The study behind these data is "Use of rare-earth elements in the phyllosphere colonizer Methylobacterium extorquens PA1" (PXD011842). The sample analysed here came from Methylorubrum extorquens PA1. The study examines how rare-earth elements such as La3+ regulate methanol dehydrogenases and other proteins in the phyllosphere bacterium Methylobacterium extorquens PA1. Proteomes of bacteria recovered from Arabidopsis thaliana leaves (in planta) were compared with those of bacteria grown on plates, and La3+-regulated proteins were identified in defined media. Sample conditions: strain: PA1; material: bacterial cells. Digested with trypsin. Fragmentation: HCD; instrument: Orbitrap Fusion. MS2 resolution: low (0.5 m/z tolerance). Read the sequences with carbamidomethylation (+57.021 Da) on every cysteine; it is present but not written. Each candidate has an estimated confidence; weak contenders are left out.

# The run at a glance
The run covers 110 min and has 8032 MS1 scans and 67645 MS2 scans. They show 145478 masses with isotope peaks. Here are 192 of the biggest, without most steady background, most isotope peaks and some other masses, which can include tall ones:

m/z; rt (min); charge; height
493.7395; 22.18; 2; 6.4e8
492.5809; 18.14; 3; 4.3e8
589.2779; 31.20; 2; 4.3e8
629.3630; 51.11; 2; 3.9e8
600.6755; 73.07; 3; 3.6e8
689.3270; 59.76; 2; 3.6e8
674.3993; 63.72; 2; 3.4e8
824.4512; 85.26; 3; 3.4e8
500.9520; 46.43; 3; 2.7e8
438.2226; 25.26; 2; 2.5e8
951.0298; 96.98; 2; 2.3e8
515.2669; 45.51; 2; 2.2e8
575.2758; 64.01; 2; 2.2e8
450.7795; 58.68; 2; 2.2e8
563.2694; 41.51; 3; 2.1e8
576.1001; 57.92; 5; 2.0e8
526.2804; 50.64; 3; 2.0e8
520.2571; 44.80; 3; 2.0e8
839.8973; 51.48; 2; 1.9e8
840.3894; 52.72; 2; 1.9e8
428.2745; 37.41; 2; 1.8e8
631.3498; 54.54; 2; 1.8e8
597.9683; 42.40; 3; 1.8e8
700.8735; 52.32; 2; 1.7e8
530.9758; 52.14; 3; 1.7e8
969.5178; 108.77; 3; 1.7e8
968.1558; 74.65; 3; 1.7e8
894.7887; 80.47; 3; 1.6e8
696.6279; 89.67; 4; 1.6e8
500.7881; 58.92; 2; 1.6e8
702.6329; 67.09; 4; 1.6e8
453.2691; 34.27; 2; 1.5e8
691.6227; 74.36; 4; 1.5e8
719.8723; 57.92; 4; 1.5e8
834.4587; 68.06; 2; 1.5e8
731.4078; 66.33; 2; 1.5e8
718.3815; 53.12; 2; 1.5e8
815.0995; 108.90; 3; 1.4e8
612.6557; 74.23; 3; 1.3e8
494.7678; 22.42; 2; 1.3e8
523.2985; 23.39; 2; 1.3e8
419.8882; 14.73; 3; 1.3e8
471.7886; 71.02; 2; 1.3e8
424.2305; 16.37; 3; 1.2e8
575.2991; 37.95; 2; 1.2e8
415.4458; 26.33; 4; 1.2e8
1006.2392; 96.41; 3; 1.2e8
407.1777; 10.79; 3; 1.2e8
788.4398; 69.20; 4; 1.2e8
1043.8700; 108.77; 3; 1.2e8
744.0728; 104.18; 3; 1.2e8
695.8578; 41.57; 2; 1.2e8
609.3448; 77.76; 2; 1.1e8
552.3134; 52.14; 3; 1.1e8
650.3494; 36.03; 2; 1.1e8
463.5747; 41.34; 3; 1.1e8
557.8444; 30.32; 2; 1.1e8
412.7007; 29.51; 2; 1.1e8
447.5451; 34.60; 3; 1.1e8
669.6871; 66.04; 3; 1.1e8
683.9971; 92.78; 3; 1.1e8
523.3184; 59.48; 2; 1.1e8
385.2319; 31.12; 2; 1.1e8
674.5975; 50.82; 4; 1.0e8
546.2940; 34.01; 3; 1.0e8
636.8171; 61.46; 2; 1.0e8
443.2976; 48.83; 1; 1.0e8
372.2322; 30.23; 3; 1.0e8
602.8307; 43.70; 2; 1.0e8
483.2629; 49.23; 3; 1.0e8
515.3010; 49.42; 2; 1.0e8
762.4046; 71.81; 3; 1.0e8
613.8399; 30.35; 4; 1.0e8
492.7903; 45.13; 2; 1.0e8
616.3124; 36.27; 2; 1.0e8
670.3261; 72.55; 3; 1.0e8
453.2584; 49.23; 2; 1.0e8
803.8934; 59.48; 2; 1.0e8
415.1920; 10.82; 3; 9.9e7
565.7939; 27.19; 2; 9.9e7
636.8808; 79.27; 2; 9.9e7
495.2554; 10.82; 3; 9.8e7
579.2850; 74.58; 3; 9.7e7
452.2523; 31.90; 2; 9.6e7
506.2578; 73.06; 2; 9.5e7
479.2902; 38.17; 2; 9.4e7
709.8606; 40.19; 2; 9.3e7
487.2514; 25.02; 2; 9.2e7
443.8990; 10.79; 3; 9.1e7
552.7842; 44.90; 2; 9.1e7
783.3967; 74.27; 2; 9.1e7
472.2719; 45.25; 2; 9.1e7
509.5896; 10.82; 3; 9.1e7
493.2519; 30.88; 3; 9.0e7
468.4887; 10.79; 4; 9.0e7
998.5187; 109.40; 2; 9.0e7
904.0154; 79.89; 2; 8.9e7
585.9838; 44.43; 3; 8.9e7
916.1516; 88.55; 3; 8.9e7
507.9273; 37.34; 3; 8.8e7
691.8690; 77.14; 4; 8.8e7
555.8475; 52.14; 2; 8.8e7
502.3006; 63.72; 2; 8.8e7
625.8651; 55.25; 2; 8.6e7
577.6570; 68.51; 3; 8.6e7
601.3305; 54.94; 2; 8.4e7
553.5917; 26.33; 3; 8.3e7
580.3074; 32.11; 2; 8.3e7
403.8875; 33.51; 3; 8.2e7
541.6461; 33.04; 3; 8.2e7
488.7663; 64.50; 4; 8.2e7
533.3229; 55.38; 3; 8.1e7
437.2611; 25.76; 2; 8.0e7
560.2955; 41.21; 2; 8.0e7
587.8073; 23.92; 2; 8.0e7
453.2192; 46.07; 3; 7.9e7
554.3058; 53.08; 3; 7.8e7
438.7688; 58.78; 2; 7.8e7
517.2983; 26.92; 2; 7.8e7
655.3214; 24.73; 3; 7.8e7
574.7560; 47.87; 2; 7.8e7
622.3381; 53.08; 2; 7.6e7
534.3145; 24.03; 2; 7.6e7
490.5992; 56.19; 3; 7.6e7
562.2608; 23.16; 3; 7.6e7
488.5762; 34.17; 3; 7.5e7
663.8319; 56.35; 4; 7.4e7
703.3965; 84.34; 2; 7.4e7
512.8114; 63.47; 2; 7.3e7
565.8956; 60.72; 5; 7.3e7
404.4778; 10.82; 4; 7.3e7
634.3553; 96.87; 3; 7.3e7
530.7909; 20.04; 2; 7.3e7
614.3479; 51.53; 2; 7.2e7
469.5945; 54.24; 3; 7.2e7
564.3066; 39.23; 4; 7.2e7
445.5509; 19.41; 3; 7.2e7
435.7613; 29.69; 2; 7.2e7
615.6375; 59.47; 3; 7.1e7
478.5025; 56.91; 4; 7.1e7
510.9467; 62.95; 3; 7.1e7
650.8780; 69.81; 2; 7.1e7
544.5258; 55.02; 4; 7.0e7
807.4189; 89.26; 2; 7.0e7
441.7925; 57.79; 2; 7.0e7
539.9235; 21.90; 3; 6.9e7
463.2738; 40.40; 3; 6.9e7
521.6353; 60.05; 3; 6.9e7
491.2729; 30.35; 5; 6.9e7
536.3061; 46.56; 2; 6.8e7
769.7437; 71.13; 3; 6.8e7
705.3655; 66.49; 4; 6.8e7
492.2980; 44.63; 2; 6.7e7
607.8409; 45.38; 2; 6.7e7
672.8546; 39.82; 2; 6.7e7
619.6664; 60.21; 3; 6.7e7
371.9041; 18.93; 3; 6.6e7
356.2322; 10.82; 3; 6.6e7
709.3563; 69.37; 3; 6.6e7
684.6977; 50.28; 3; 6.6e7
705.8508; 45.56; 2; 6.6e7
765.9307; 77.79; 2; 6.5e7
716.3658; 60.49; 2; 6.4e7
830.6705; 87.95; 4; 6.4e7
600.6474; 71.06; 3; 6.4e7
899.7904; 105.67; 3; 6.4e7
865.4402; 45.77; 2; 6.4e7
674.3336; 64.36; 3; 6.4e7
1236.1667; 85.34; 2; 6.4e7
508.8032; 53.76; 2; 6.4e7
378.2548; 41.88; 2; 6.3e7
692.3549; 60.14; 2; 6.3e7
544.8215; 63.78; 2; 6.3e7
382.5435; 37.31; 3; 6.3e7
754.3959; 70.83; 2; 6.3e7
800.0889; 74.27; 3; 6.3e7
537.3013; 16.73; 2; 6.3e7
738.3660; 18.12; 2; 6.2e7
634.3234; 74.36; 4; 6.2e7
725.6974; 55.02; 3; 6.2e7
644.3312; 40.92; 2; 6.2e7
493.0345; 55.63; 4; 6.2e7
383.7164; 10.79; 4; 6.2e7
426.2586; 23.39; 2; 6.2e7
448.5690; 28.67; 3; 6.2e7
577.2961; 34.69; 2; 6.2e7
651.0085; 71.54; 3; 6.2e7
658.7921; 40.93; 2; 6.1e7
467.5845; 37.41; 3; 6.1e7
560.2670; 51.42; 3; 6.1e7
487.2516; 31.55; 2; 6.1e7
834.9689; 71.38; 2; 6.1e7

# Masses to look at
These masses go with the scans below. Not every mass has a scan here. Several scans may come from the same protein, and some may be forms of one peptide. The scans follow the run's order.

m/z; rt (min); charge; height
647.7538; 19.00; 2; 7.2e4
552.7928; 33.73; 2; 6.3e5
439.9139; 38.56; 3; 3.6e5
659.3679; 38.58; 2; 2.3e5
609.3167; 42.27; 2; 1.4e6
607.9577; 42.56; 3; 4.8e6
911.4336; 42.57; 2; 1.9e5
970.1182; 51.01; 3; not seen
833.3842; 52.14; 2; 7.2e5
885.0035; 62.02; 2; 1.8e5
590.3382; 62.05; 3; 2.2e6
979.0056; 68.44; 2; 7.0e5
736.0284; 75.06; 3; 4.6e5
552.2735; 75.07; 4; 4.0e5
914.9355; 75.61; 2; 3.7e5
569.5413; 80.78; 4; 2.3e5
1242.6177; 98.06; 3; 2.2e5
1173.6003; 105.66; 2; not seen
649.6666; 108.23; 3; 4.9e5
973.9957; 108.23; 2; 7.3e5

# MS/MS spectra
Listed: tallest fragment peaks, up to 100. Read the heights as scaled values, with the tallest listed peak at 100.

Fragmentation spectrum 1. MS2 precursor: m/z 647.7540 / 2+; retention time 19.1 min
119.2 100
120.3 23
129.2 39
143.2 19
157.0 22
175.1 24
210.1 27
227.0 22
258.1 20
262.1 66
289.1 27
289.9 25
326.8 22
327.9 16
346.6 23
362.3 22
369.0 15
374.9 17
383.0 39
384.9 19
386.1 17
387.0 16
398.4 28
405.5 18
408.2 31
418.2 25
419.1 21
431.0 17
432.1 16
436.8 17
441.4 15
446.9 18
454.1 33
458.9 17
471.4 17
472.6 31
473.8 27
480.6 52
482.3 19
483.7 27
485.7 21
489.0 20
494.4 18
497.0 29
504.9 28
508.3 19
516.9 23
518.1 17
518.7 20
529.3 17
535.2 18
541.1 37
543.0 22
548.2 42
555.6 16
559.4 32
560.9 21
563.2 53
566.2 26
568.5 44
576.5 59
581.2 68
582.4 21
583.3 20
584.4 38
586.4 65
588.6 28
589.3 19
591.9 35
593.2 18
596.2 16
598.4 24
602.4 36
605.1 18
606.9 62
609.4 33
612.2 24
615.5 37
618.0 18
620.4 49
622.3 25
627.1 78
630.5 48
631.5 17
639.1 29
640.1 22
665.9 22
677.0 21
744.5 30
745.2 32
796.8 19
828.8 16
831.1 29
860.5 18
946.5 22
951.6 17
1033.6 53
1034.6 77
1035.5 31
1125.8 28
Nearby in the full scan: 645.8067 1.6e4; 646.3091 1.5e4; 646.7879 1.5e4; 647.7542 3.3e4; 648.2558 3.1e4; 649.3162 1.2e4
Fragment annotation: y1+ (175.1), y2+ (289.1), y3+ (418.2), y4+ (581.2), y5+ (744.5), y7+ (946.5), y8+ (1033.6), b2+ (262.1), y1-H2O+ (157.0)
Rank 1: TCSDSYYENR
Est. probability: 0.90

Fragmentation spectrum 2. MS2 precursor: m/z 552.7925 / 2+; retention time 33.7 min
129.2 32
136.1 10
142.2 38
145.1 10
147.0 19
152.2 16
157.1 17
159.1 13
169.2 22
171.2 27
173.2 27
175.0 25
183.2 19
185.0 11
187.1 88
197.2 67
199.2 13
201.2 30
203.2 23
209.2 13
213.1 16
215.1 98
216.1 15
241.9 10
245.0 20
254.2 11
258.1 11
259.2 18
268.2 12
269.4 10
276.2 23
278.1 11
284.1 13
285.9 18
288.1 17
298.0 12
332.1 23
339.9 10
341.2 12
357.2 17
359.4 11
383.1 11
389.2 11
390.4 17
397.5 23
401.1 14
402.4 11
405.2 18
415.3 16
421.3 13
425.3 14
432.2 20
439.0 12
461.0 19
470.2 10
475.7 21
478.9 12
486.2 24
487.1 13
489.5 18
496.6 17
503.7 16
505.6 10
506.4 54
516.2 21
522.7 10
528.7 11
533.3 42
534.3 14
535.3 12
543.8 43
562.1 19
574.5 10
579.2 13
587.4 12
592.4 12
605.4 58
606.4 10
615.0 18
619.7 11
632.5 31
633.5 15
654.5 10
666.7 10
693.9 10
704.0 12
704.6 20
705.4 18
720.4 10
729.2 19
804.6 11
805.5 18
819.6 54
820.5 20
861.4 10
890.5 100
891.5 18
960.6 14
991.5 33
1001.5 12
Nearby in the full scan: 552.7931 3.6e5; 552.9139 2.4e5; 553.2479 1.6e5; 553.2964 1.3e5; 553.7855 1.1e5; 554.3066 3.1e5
Fragment annotation: y2+ (276.2), y3+ (405.2), y4+ (506.4), y5+ (605.4), y6+ (704.6), y7+ (819.6), y8+ (890.5), y9+ (991.5), b2+ (215.1), y1-H2O+ (129.2), b2-H2O+ (197.2), b3-H2O+ (268.2), a2+ (187.1), p-H2O++ (543.8), y5+ isotope (606.4), y7+ isotope (820.5), y8+ isotope (891.5)
Rank 1: LTADVVTEEK
Est. probability: 0.99

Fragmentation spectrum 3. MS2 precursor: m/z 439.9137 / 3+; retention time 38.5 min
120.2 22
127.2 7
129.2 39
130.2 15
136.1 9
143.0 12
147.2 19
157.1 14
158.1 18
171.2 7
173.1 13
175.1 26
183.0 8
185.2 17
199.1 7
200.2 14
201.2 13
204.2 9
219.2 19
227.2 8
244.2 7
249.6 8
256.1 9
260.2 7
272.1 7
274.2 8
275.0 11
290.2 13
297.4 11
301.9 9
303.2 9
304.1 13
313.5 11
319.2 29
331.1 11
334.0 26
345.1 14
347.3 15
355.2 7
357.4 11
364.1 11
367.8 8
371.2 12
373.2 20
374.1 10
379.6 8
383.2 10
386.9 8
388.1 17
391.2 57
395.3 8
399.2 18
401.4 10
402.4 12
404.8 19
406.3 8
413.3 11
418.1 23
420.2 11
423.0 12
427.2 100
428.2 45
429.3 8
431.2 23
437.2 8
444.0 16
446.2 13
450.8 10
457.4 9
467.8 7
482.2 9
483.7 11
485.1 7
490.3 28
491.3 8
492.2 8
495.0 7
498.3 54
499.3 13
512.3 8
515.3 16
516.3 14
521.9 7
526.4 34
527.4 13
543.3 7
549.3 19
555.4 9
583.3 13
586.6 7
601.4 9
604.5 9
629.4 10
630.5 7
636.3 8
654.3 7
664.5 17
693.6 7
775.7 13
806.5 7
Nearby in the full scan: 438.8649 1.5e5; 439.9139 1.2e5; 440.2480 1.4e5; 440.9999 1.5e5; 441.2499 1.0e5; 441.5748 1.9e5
Fragment annotation: y1+ (147.2), y2+ (260.2), y3+ (331.1), y4+ (402.4), y5+ (549.3), y6+ (664.5), b5+ (427.2), b6+ (526.4), b7+ (654.3), b12++ (586.6), a1+ or y1-H2O+ (129.2), immonium F (120.2), b6+ isotope (527.4)
Rank 1: RVGGGVQDFAAIK
Est. probability: 0.99

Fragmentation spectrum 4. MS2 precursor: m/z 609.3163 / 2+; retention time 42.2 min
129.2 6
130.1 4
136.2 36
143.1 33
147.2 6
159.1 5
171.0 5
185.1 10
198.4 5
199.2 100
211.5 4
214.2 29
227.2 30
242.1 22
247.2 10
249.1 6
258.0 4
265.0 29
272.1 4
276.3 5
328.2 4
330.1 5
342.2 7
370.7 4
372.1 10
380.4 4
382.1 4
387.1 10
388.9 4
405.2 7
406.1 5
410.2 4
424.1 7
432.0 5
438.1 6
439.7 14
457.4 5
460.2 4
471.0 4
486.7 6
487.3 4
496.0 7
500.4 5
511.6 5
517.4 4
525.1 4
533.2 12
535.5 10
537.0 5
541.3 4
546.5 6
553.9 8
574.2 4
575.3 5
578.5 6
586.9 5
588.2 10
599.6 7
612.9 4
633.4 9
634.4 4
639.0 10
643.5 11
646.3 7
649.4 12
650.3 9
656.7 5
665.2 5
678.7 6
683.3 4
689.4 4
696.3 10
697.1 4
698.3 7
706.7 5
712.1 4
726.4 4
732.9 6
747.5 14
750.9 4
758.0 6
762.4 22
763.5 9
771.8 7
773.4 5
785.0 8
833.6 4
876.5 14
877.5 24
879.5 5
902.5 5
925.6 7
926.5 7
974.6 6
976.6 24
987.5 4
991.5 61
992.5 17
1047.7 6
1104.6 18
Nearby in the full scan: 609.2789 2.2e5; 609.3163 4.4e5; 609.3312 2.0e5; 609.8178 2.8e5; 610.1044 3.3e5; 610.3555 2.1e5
Fragment annotation: y1+ (147.2), y2+ (276.3), y3+ (405.2), y4+ (533.2), y5+ (646.3), y6+ (747.5), y7+ (876.5), y8+ (991.5), y9+ (1104.6), b2+ (227.2), b3+ (342.2), y1-H2O+ (129.2), b8-NH3+ (925.6), a2+ (199.2), y8+ isotope (992.5)
Rank 1: LLDETLQEEK
Est. probability: 0.99

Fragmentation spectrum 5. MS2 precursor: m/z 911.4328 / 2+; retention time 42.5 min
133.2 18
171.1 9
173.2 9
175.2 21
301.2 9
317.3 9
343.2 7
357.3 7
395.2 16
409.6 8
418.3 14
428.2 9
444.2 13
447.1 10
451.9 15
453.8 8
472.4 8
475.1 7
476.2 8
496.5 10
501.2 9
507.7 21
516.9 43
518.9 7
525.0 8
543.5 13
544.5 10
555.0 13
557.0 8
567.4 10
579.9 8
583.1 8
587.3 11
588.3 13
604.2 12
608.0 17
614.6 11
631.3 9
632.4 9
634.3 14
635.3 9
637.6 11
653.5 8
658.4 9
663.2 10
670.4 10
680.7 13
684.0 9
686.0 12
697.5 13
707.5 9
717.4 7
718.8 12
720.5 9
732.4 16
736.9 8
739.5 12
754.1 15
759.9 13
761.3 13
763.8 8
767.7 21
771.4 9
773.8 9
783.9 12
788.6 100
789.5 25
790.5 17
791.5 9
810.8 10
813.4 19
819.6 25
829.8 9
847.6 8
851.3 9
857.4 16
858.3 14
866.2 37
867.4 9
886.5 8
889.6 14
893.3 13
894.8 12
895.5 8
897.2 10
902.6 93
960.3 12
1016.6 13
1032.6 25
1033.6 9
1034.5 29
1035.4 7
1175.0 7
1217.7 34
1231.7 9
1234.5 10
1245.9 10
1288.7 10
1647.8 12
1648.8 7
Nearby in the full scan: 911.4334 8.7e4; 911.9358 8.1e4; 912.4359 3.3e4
Fragment annotation: y1+ (175.2), y3+ (444.2), y6+ (788.6), y8+ (1032.6), y8++ (516.9), y10+ (1234.5), y11++ (653.5), y13++ (739.5), y14++ (819.6), b6+ (588.3), b10+ (1034.5), b15+ (1647.8), y4-NH3+ (587.3), y5-NH3+ (658.4), y7-NH3+ (886.5), y10-NH3+ (1217.7), y11-NH3+ (1288.7), b4-H2O+ (428.2), a3+ (317.3), a4+ (418.3), p-H2O++ (902.6), y6+ isotope (789.5), y8+ isotope (1033.6), b10+ isotope (1035.4), b15+ isotope (1648.8)
Rank 1: LACTAASDEDLACLRR
Est. probability: 0.99

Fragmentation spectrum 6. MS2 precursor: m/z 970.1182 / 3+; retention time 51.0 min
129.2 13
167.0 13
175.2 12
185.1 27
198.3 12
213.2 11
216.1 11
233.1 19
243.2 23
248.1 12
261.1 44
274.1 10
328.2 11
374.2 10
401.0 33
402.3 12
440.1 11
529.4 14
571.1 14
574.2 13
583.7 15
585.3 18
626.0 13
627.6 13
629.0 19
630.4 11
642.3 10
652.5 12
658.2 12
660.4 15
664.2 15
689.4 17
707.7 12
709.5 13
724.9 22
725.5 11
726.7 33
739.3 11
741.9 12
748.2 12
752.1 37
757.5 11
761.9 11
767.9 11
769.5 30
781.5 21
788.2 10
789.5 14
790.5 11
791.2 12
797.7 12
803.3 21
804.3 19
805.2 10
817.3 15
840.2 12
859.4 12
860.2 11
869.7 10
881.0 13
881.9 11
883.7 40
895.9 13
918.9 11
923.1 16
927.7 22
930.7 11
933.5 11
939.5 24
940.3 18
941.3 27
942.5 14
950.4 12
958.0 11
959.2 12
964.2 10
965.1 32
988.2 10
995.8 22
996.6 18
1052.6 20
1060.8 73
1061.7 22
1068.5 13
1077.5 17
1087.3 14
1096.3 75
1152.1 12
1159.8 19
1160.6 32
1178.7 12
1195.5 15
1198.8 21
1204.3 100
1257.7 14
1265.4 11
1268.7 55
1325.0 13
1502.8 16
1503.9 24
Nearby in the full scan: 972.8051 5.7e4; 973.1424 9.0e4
Fragment annotation: y7+ (769.5), y10+ (1160.6), y14+ (1502.8), y14++ (752.1), y16++ (859.4), y19++ (1060.8), y20++ (1096.3), y24++ (1325.0), y24+++ (883.7), b2+ (261.1), b3+ (374.2), b7+ (789.5), b13+ (1503.9), y1-H2O+ (129.2), b2-H2O+ (243.2), a2+ (233.1), y17++ or b17-H2O++ (939.5)
Rank 1: EMLESQAEICSKPSASFDETHEALAK
Est. probability: 0.99

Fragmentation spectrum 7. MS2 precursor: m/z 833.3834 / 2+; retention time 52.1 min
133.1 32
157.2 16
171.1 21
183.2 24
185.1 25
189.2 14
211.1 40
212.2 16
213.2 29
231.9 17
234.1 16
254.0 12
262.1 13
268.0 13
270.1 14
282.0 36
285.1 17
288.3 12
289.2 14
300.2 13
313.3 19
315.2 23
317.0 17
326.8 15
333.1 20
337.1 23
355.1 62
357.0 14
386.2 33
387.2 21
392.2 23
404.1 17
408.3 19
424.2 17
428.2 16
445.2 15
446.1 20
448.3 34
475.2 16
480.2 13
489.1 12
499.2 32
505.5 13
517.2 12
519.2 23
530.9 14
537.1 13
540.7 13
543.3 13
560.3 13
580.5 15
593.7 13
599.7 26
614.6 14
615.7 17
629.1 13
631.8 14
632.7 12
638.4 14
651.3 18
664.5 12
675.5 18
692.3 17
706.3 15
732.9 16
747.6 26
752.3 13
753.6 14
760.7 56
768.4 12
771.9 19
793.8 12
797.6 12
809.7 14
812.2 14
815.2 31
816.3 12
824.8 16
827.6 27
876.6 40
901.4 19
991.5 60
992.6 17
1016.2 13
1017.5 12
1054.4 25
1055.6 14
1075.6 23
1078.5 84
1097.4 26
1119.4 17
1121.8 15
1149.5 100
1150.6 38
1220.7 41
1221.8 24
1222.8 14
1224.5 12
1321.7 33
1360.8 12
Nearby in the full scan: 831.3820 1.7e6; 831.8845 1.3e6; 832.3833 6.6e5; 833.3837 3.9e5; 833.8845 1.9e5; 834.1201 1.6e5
Against scan 5, the neutral mass is about 156.10 Da lighter. Moved by the same mass: scan 5's y3+ to 288.3 (y2+ here), y8+ to 876.6 (y7+ here), y10+ to 1078.5 (y9+ here).
Fragment annotation: y2+ (288.3), y3+ (448.3), y4+ (519.2), y6+ (747.6), y7+ (876.6), y8+ (991.5), y9+ (1078.5), y10+ (1149.5), y11+ (1220.7), y12+ (1321.7), b2+ (185.1), b4+ (446.1), b5+ (517.2), b7+ (675.5), b4-H2O+ (428.2), b5-H2O+ (499.2), b9-H2O+ (901.4), a6+ (560.3), a2+ or y1-H2O+ (157.2), p-H2O++ (824.8), y8+ isotope (992.6), y10+ isotope (1150.6), y11+ isotope (1221.8)
Rank 1: LACTAASDEDLACLR
Est. probability: 0.99

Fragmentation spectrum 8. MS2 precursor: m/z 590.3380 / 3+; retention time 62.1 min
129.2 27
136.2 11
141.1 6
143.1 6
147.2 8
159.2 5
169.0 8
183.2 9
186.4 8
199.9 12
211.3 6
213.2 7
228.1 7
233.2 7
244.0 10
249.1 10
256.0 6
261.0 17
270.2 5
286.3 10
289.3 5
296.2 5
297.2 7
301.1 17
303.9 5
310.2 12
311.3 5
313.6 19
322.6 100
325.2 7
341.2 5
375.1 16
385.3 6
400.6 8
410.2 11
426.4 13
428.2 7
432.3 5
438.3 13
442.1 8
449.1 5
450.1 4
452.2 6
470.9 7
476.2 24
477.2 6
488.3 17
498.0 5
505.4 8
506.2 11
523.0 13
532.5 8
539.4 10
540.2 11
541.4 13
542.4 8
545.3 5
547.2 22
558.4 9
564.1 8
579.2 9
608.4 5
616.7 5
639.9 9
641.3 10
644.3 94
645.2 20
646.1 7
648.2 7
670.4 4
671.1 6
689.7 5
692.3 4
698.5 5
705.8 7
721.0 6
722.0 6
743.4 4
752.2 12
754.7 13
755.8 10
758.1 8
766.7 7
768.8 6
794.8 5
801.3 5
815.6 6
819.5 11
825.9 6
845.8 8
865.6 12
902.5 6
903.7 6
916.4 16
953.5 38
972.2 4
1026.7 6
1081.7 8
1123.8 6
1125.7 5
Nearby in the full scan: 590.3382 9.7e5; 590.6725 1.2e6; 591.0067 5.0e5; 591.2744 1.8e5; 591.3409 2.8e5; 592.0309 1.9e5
Fragment annotation: y4+ (476.2), y6+ (644.3), y6++ (322.6), y7+ (743.4), y9+ (953.5), y10+ (1081.7), y10++ (541.4), y12++ (641.3), y15++ (819.5), b2+ (261.0), b4+ (488.3), b10+ (1125.7), y2-H2O+ (270.2), b3+ or y3+ (375.1), a5+ or y5+ (547.2), y6+ isotope (645.2)
Rank 1: MENLSIKPIVPATSLR
Est. probability: 0.99

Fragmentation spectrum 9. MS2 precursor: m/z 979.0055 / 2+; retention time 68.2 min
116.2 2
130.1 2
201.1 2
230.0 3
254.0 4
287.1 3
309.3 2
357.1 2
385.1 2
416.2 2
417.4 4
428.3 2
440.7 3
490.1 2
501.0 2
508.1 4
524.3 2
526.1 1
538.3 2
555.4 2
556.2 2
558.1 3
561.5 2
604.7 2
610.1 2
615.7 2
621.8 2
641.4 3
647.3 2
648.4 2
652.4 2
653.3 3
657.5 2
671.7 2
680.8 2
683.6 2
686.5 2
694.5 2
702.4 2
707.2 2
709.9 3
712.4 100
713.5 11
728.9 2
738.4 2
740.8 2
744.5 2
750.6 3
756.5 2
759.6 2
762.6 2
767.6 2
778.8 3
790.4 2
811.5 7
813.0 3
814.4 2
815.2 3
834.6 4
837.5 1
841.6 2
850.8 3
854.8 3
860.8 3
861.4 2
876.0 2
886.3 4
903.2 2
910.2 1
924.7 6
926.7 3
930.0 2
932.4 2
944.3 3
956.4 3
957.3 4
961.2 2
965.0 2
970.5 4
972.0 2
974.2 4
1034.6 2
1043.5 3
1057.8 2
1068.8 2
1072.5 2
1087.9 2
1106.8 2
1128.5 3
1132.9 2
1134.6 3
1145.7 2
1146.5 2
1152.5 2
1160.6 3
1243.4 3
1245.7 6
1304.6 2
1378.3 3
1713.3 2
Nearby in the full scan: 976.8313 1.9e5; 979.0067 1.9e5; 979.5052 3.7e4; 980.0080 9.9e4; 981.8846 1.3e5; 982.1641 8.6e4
Fragment annotation: y3+ (417.4), y6+ (712.4), y7+ (811.5), y8+ (924.7), b8+ (641.4), b13+ (1146.5), b14+ (1245.7), y2-NH3+ (287.1), b13-H2O+ (1128.5), y6+ isotope (713.5)
Rank 1: ALSAGSGPDGGYLVPPTIER
Est. probability: 0.99

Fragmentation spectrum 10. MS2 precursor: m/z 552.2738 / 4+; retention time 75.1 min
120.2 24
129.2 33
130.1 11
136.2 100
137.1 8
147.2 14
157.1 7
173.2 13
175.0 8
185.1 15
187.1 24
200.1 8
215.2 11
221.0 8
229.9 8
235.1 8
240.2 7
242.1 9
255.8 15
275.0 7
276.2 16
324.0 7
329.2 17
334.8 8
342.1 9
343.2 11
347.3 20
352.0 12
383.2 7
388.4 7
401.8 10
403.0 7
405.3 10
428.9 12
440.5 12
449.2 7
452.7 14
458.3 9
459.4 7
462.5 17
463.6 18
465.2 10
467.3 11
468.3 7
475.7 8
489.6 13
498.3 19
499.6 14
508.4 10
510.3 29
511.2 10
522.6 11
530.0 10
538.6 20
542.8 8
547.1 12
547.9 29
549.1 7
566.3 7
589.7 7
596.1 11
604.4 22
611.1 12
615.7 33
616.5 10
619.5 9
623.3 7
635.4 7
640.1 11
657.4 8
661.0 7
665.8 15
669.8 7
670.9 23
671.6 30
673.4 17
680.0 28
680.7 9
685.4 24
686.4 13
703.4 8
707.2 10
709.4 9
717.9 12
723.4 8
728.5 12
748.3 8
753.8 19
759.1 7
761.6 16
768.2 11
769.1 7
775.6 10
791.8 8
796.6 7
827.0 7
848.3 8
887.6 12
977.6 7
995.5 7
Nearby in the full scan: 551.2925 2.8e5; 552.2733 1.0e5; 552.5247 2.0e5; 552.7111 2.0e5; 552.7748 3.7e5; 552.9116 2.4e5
Fragment annotation: y1+ (147.2), y2+ (276.2), y3+ (347.3), y4+ (510.3), y4++ (255.8), y5+ (673.4), y7+ (887.6), y10++ (615.7), y11++ (680.0), y12++ (761.6), b2+ (215.2), b4+ (467.3), b6+ (685.4), b6++ (343.2), b8+ (977.6), b12++ (717.9), y1-H2O+ (129.2), b4-H2O+ (449.2), a6+ (657.4), immonium F (120.2), immonium Y (136.2), y4+ isotope (511.2), b6+ isotope (686.4)
Rank 1: TLHDAFYETLKDVYYAEK
Est. probability: 0.99

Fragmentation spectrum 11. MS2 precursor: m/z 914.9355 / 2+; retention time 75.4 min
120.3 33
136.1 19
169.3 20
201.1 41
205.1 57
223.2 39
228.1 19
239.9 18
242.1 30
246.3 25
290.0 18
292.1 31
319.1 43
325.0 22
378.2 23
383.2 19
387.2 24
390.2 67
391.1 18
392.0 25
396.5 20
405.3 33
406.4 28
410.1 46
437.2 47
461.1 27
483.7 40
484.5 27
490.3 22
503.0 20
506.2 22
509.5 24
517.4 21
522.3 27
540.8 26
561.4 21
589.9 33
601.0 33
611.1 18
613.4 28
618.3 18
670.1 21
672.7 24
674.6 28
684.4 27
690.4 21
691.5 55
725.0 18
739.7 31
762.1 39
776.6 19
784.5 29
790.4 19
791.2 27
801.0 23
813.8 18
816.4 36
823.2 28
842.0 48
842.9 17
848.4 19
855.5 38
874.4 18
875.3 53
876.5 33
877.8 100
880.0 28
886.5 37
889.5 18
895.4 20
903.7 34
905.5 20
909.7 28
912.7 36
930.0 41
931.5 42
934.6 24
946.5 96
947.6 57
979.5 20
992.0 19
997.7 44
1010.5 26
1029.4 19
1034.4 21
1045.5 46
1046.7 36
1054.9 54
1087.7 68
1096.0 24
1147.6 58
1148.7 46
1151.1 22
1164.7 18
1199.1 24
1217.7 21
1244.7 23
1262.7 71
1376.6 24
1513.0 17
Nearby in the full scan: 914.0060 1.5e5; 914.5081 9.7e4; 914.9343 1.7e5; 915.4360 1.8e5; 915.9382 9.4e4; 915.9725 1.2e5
Fragment annotation: y3+ (319.1), y4+ (390.2), y6+ (690.4), y8+ (875.3), y9+ (946.5), y10+ (1045.5), y16++ (886.5), b2+ (205.1), b4+ (405.3), b4-H2O+ (387.2), immonium Y (136.1), y4+ isotope (391.1), y8+ isotope (876.5), y9+ isotope (947.6), y10+ isotope (1046.7)
Rank 1: GFLSYDTVANANWASGR
Est. probability: 0.99

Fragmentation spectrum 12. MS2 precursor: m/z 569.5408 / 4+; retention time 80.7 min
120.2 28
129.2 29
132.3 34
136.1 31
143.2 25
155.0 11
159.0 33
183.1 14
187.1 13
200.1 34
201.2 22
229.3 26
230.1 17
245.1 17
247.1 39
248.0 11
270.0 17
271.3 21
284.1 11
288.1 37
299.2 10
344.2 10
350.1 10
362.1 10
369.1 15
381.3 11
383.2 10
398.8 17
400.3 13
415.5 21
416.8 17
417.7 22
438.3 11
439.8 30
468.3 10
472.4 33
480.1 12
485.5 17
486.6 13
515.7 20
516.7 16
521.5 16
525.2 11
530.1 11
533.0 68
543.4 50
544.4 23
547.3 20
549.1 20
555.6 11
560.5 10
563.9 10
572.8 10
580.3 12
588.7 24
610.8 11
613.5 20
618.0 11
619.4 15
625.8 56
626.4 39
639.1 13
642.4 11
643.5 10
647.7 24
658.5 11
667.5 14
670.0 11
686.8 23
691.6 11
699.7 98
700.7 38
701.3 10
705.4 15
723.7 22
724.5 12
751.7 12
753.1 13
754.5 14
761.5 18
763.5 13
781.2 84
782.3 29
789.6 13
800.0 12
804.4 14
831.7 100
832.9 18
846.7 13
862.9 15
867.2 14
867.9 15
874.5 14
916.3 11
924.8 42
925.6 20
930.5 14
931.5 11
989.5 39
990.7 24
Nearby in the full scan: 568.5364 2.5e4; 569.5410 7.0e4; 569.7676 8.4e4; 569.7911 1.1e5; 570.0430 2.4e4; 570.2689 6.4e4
Fragment annotation: y2+ (288.1), y4+ (472.4), y8++ (533.0), y9++ (625.8), y11++ (781.2), y12++ (831.7), y13++ (867.2), y14++ (924.8), y15++ (989.5), b2+ (129.2), b3+ (200.1), b4+ (299.2), b6+ (543.4), b9++ or y7++ (439.8), y10++ or b12++ (699.7), immonium F (120.2), immonium Y (136.1), immonium W (159.0), b6+ isotope (544.4)
Rank 1: AGAVEDATYFWWHIRPSIR
Est. probability: 0.99

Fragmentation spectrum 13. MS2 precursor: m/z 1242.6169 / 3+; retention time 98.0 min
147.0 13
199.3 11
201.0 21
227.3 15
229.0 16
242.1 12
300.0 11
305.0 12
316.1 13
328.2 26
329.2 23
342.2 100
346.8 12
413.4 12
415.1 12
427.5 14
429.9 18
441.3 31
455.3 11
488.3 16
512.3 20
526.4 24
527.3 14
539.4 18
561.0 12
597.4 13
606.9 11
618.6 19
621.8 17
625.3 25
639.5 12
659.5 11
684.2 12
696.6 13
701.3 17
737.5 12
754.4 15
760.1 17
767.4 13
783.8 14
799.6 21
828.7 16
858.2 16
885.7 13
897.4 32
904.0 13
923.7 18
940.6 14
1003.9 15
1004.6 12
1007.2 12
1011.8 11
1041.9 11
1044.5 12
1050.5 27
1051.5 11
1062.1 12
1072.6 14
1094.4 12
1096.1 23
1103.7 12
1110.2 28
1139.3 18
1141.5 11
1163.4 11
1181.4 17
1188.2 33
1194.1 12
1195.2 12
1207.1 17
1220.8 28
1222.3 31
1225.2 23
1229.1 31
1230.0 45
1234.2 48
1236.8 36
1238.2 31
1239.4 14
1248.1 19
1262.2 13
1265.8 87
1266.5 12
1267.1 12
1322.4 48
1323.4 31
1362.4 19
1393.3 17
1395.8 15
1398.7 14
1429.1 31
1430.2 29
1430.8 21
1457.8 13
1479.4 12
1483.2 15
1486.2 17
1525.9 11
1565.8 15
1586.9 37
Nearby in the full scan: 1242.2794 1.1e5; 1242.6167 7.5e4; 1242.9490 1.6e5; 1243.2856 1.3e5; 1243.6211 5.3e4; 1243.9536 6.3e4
Fragment annotation: y6+ (659.5), y10+ (1050.5), y24++ (1265.8), y25++ (1322.4), y27++ (1393.3), y28++ (1429.1), y29++ (1486.2), b2+ (227.3), b3+ (342.2), b4+ (455.3), b6+ (625.3), b7+ (754.4), b9+ (940.6), y10+ isotope (1051.5)
Rank 1: LLDLVAEDAAALGCNAQIAHALTITECGSSADGQIR selected as M+1
Est. probability: 0.75
Not ruled out: something else (prob. 0.25)

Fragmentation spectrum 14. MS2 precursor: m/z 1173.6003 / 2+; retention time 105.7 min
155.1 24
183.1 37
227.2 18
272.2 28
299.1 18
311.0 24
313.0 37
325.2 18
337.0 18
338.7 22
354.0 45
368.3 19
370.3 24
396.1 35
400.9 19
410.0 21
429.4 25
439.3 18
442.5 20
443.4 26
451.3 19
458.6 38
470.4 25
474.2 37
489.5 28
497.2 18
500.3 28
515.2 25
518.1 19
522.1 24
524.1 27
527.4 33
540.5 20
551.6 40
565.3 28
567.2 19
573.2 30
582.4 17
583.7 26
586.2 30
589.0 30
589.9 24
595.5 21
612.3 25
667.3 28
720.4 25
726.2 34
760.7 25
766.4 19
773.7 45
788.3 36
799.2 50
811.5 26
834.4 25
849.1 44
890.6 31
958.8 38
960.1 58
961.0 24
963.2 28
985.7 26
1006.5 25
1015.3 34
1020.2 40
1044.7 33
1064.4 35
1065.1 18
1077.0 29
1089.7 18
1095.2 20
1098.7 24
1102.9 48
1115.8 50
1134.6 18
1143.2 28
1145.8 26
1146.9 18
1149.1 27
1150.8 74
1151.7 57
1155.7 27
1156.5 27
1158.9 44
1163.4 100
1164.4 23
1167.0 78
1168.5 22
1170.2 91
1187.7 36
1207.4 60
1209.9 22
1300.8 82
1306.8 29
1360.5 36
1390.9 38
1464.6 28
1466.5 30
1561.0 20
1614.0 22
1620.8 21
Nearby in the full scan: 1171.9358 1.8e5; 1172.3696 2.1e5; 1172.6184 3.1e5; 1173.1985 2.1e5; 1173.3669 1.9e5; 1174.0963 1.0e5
Fragment annotation: -
Rank 1: none found

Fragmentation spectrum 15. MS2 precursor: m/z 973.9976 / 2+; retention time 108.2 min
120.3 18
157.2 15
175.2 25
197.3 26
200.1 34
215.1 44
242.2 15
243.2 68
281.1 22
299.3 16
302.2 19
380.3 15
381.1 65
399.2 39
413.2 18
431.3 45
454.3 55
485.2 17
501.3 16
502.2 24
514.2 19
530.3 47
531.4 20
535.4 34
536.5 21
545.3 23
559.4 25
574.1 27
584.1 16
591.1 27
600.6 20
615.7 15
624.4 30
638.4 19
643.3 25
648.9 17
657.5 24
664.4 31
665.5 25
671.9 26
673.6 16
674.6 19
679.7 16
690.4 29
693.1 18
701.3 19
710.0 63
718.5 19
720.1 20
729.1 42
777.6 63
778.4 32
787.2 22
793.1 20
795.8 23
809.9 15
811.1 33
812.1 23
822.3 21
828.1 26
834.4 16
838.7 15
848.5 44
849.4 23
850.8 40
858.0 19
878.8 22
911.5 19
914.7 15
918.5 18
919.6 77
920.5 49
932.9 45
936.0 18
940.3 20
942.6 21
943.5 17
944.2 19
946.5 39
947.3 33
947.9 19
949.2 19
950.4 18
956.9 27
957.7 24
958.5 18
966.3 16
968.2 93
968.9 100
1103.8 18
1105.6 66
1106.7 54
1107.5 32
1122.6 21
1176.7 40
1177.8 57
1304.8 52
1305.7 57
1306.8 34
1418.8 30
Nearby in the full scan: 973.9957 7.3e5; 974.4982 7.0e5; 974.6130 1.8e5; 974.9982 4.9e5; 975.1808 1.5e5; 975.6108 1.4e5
Fragment annotation: y1+ (175.2), y5+ (535.4), y6+ (664.4), y7+ (777.6), y8+ (848.5), y9+ (919.6), y10+ (1105.6), y11+ (1176.7), y12+ (1304.8), b2+ (243.2), b4+ (399.2), b5+ (530.3), b6+ (643.3), y1-H2O+ (157.2), y3-H2O+ (299.3), a2+ (215.1), b5+ isotope (531.4), y7+ isotope (778.4), y8+ isotope (849.4), y9+ isotope (920.5), y10+ isotope (1106.7)
Rank 1: EIVGMIQAWAALESMAAR
Est. probability: 0.99

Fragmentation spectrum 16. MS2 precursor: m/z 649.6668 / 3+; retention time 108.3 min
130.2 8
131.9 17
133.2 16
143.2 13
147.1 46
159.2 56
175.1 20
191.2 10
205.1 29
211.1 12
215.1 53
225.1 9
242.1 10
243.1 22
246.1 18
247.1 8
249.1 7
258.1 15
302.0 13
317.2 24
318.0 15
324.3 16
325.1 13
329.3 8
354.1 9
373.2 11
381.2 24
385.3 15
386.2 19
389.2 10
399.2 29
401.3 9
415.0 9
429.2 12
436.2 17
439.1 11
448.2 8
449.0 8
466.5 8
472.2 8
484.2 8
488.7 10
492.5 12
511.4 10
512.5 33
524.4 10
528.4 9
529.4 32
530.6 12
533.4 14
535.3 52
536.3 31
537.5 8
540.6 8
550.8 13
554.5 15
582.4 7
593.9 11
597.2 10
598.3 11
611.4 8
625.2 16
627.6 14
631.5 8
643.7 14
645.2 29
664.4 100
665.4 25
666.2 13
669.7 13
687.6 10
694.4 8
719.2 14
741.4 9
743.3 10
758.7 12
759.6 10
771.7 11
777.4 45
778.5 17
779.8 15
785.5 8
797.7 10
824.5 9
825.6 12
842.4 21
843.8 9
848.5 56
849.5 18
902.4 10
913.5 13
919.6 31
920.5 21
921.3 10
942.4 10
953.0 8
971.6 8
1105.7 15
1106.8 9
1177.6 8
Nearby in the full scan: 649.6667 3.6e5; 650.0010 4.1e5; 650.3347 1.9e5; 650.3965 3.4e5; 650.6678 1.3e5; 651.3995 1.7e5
The same neutral mass as scan 15, in a different charge state and at about the same time. The peaks in common include that scan's b2+, b4+, y1+, y5+, y6+, y7+, y8+ and y9+.
Fragment annotation: y1+ (175.1), y2+ (246.1), y3+ (317.2), y4+ (448.2), y5+ (535.3), y6+ (664.4), y7+ (777.4), y7++ (389.2), y8+ (848.5), y9+ (919.6), b2+ (243.1), b4+ (399.2), b8+ (842.4), a2+ (215.1), immonium W (159.2), y6+ isotope (665.4), y7+ isotope (778.5), y8+ isotope (849.5), y9+ isotope (920.5)
Rank 1: EIVGMIQAWAALESMAAR
Est. probability: 0.99

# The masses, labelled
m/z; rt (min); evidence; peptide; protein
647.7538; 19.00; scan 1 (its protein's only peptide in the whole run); TCSDSYYENR; uvrC (rests on one peptide)
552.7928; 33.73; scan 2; LTADVVTEEK; Phage major capsid protein (A0AAX3WIW1)
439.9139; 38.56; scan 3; RVGGGVQDFAAIK; Phage major capsid protein (A0AAX3WIW1)
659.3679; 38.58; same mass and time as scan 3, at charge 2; RVGGGVQDFAAIK; Phage major capsid protein (A0AAX3WIW1)
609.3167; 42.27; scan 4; LLDETLQEEK; Uncharacterized protein (B7KYG7)
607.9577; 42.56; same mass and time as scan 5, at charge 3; LACTAASDEDLACLRR; Transcriptional regulator, GntR family (A0A2N9AVZ8)
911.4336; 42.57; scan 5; LACTAASDEDLACLRR; Transcriptional regulator, GntR family (A0A2N9AVZ8)
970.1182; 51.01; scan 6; EMLESQAEICSKPSASFDETHEALAK; Putative glutamate--cysteine ligase 2 (A0AAX3WEC7)
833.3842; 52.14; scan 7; LACTAASDEDLACLR; Transcriptional regulator, GntR family (A0A2N9AVZ8)
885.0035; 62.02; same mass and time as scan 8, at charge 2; MENLSIKPIVPATSLR; Transcriptional regulator, GntR family (A0A2N9AVZ8)
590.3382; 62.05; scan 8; MENLSIKPIVPATSLR; Transcriptional regulator, GntR family (A0A2N9AVZ8)
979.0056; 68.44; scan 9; ALSAGSGPDGGYLVPPTIER; Phage major capsid protein (A0AAX3WIW1)
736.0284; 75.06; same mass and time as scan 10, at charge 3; TLHDAFYETLKDVYYAEK; Uncharacterized protein (B7KYG7)
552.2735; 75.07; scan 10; TLHDAFYETLKDVYYAEK; Uncharacterized protein (B7KYG7)
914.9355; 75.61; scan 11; GFLSYDTVANANWASGR; Phage major capsid protein (A0AAX3WIW1)
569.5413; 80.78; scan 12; AGAVEDATYFWWHIRPSIR; Putative glutamate--cysteine ligase 2 (A0AAX3WEC7)
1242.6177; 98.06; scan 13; LLDLVAEDAAALGCNAQIAHALTITECGSSADGQIR selected as M+1 (uncertain); Putative glutamate--cysteine ligase 2 (A0AAX3WEC7), if the peptide is right
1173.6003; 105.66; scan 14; no label; -
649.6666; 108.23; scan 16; EIVGMIQAWAALESMAAR; Transcriptional regulator, GntR family (A0A2N9AVZ8)
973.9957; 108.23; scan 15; EIVGMIQAWAALESMAAR; Transcriptional regulator, GntR family (A0A2N9AVZ8)

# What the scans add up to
- Scans 2, 3, 9 and 11: 4 peptides of Phage major capsid protein (KEC54_08325, A0AAX3WIW1, Methylorubrum extorquens). These scans cover residues 53-62, 126-145, 258-274 and 404-416 of its 421 residues.
- Scans 4 and 10: 2 peptides of Uncharacterized protein (Mchl_3906, B7KYG7, Methylorubrum extorquens). These scans cover residues 7-24 and 136-145 of its 180 residues.
- Scans 5, 7, 8, 15 and 16: 4 peptides of Transcriptional regulator, GntR family (TK0001_4912, A0A2N9AVZ8, Methylorubrum extorquens). These scans cover residues 24-39 and 110-143 of its 250 residues.
- Scans 6 and 12: 2 peptides of Putative glutamate--cysteine ligase 2 (KEC54_26625, A0AAX3WEC7, Methylorubrum extorquens). These scans cover residues 45-70 and 206-224 of its 375 residues. Scan 13 may belong here too.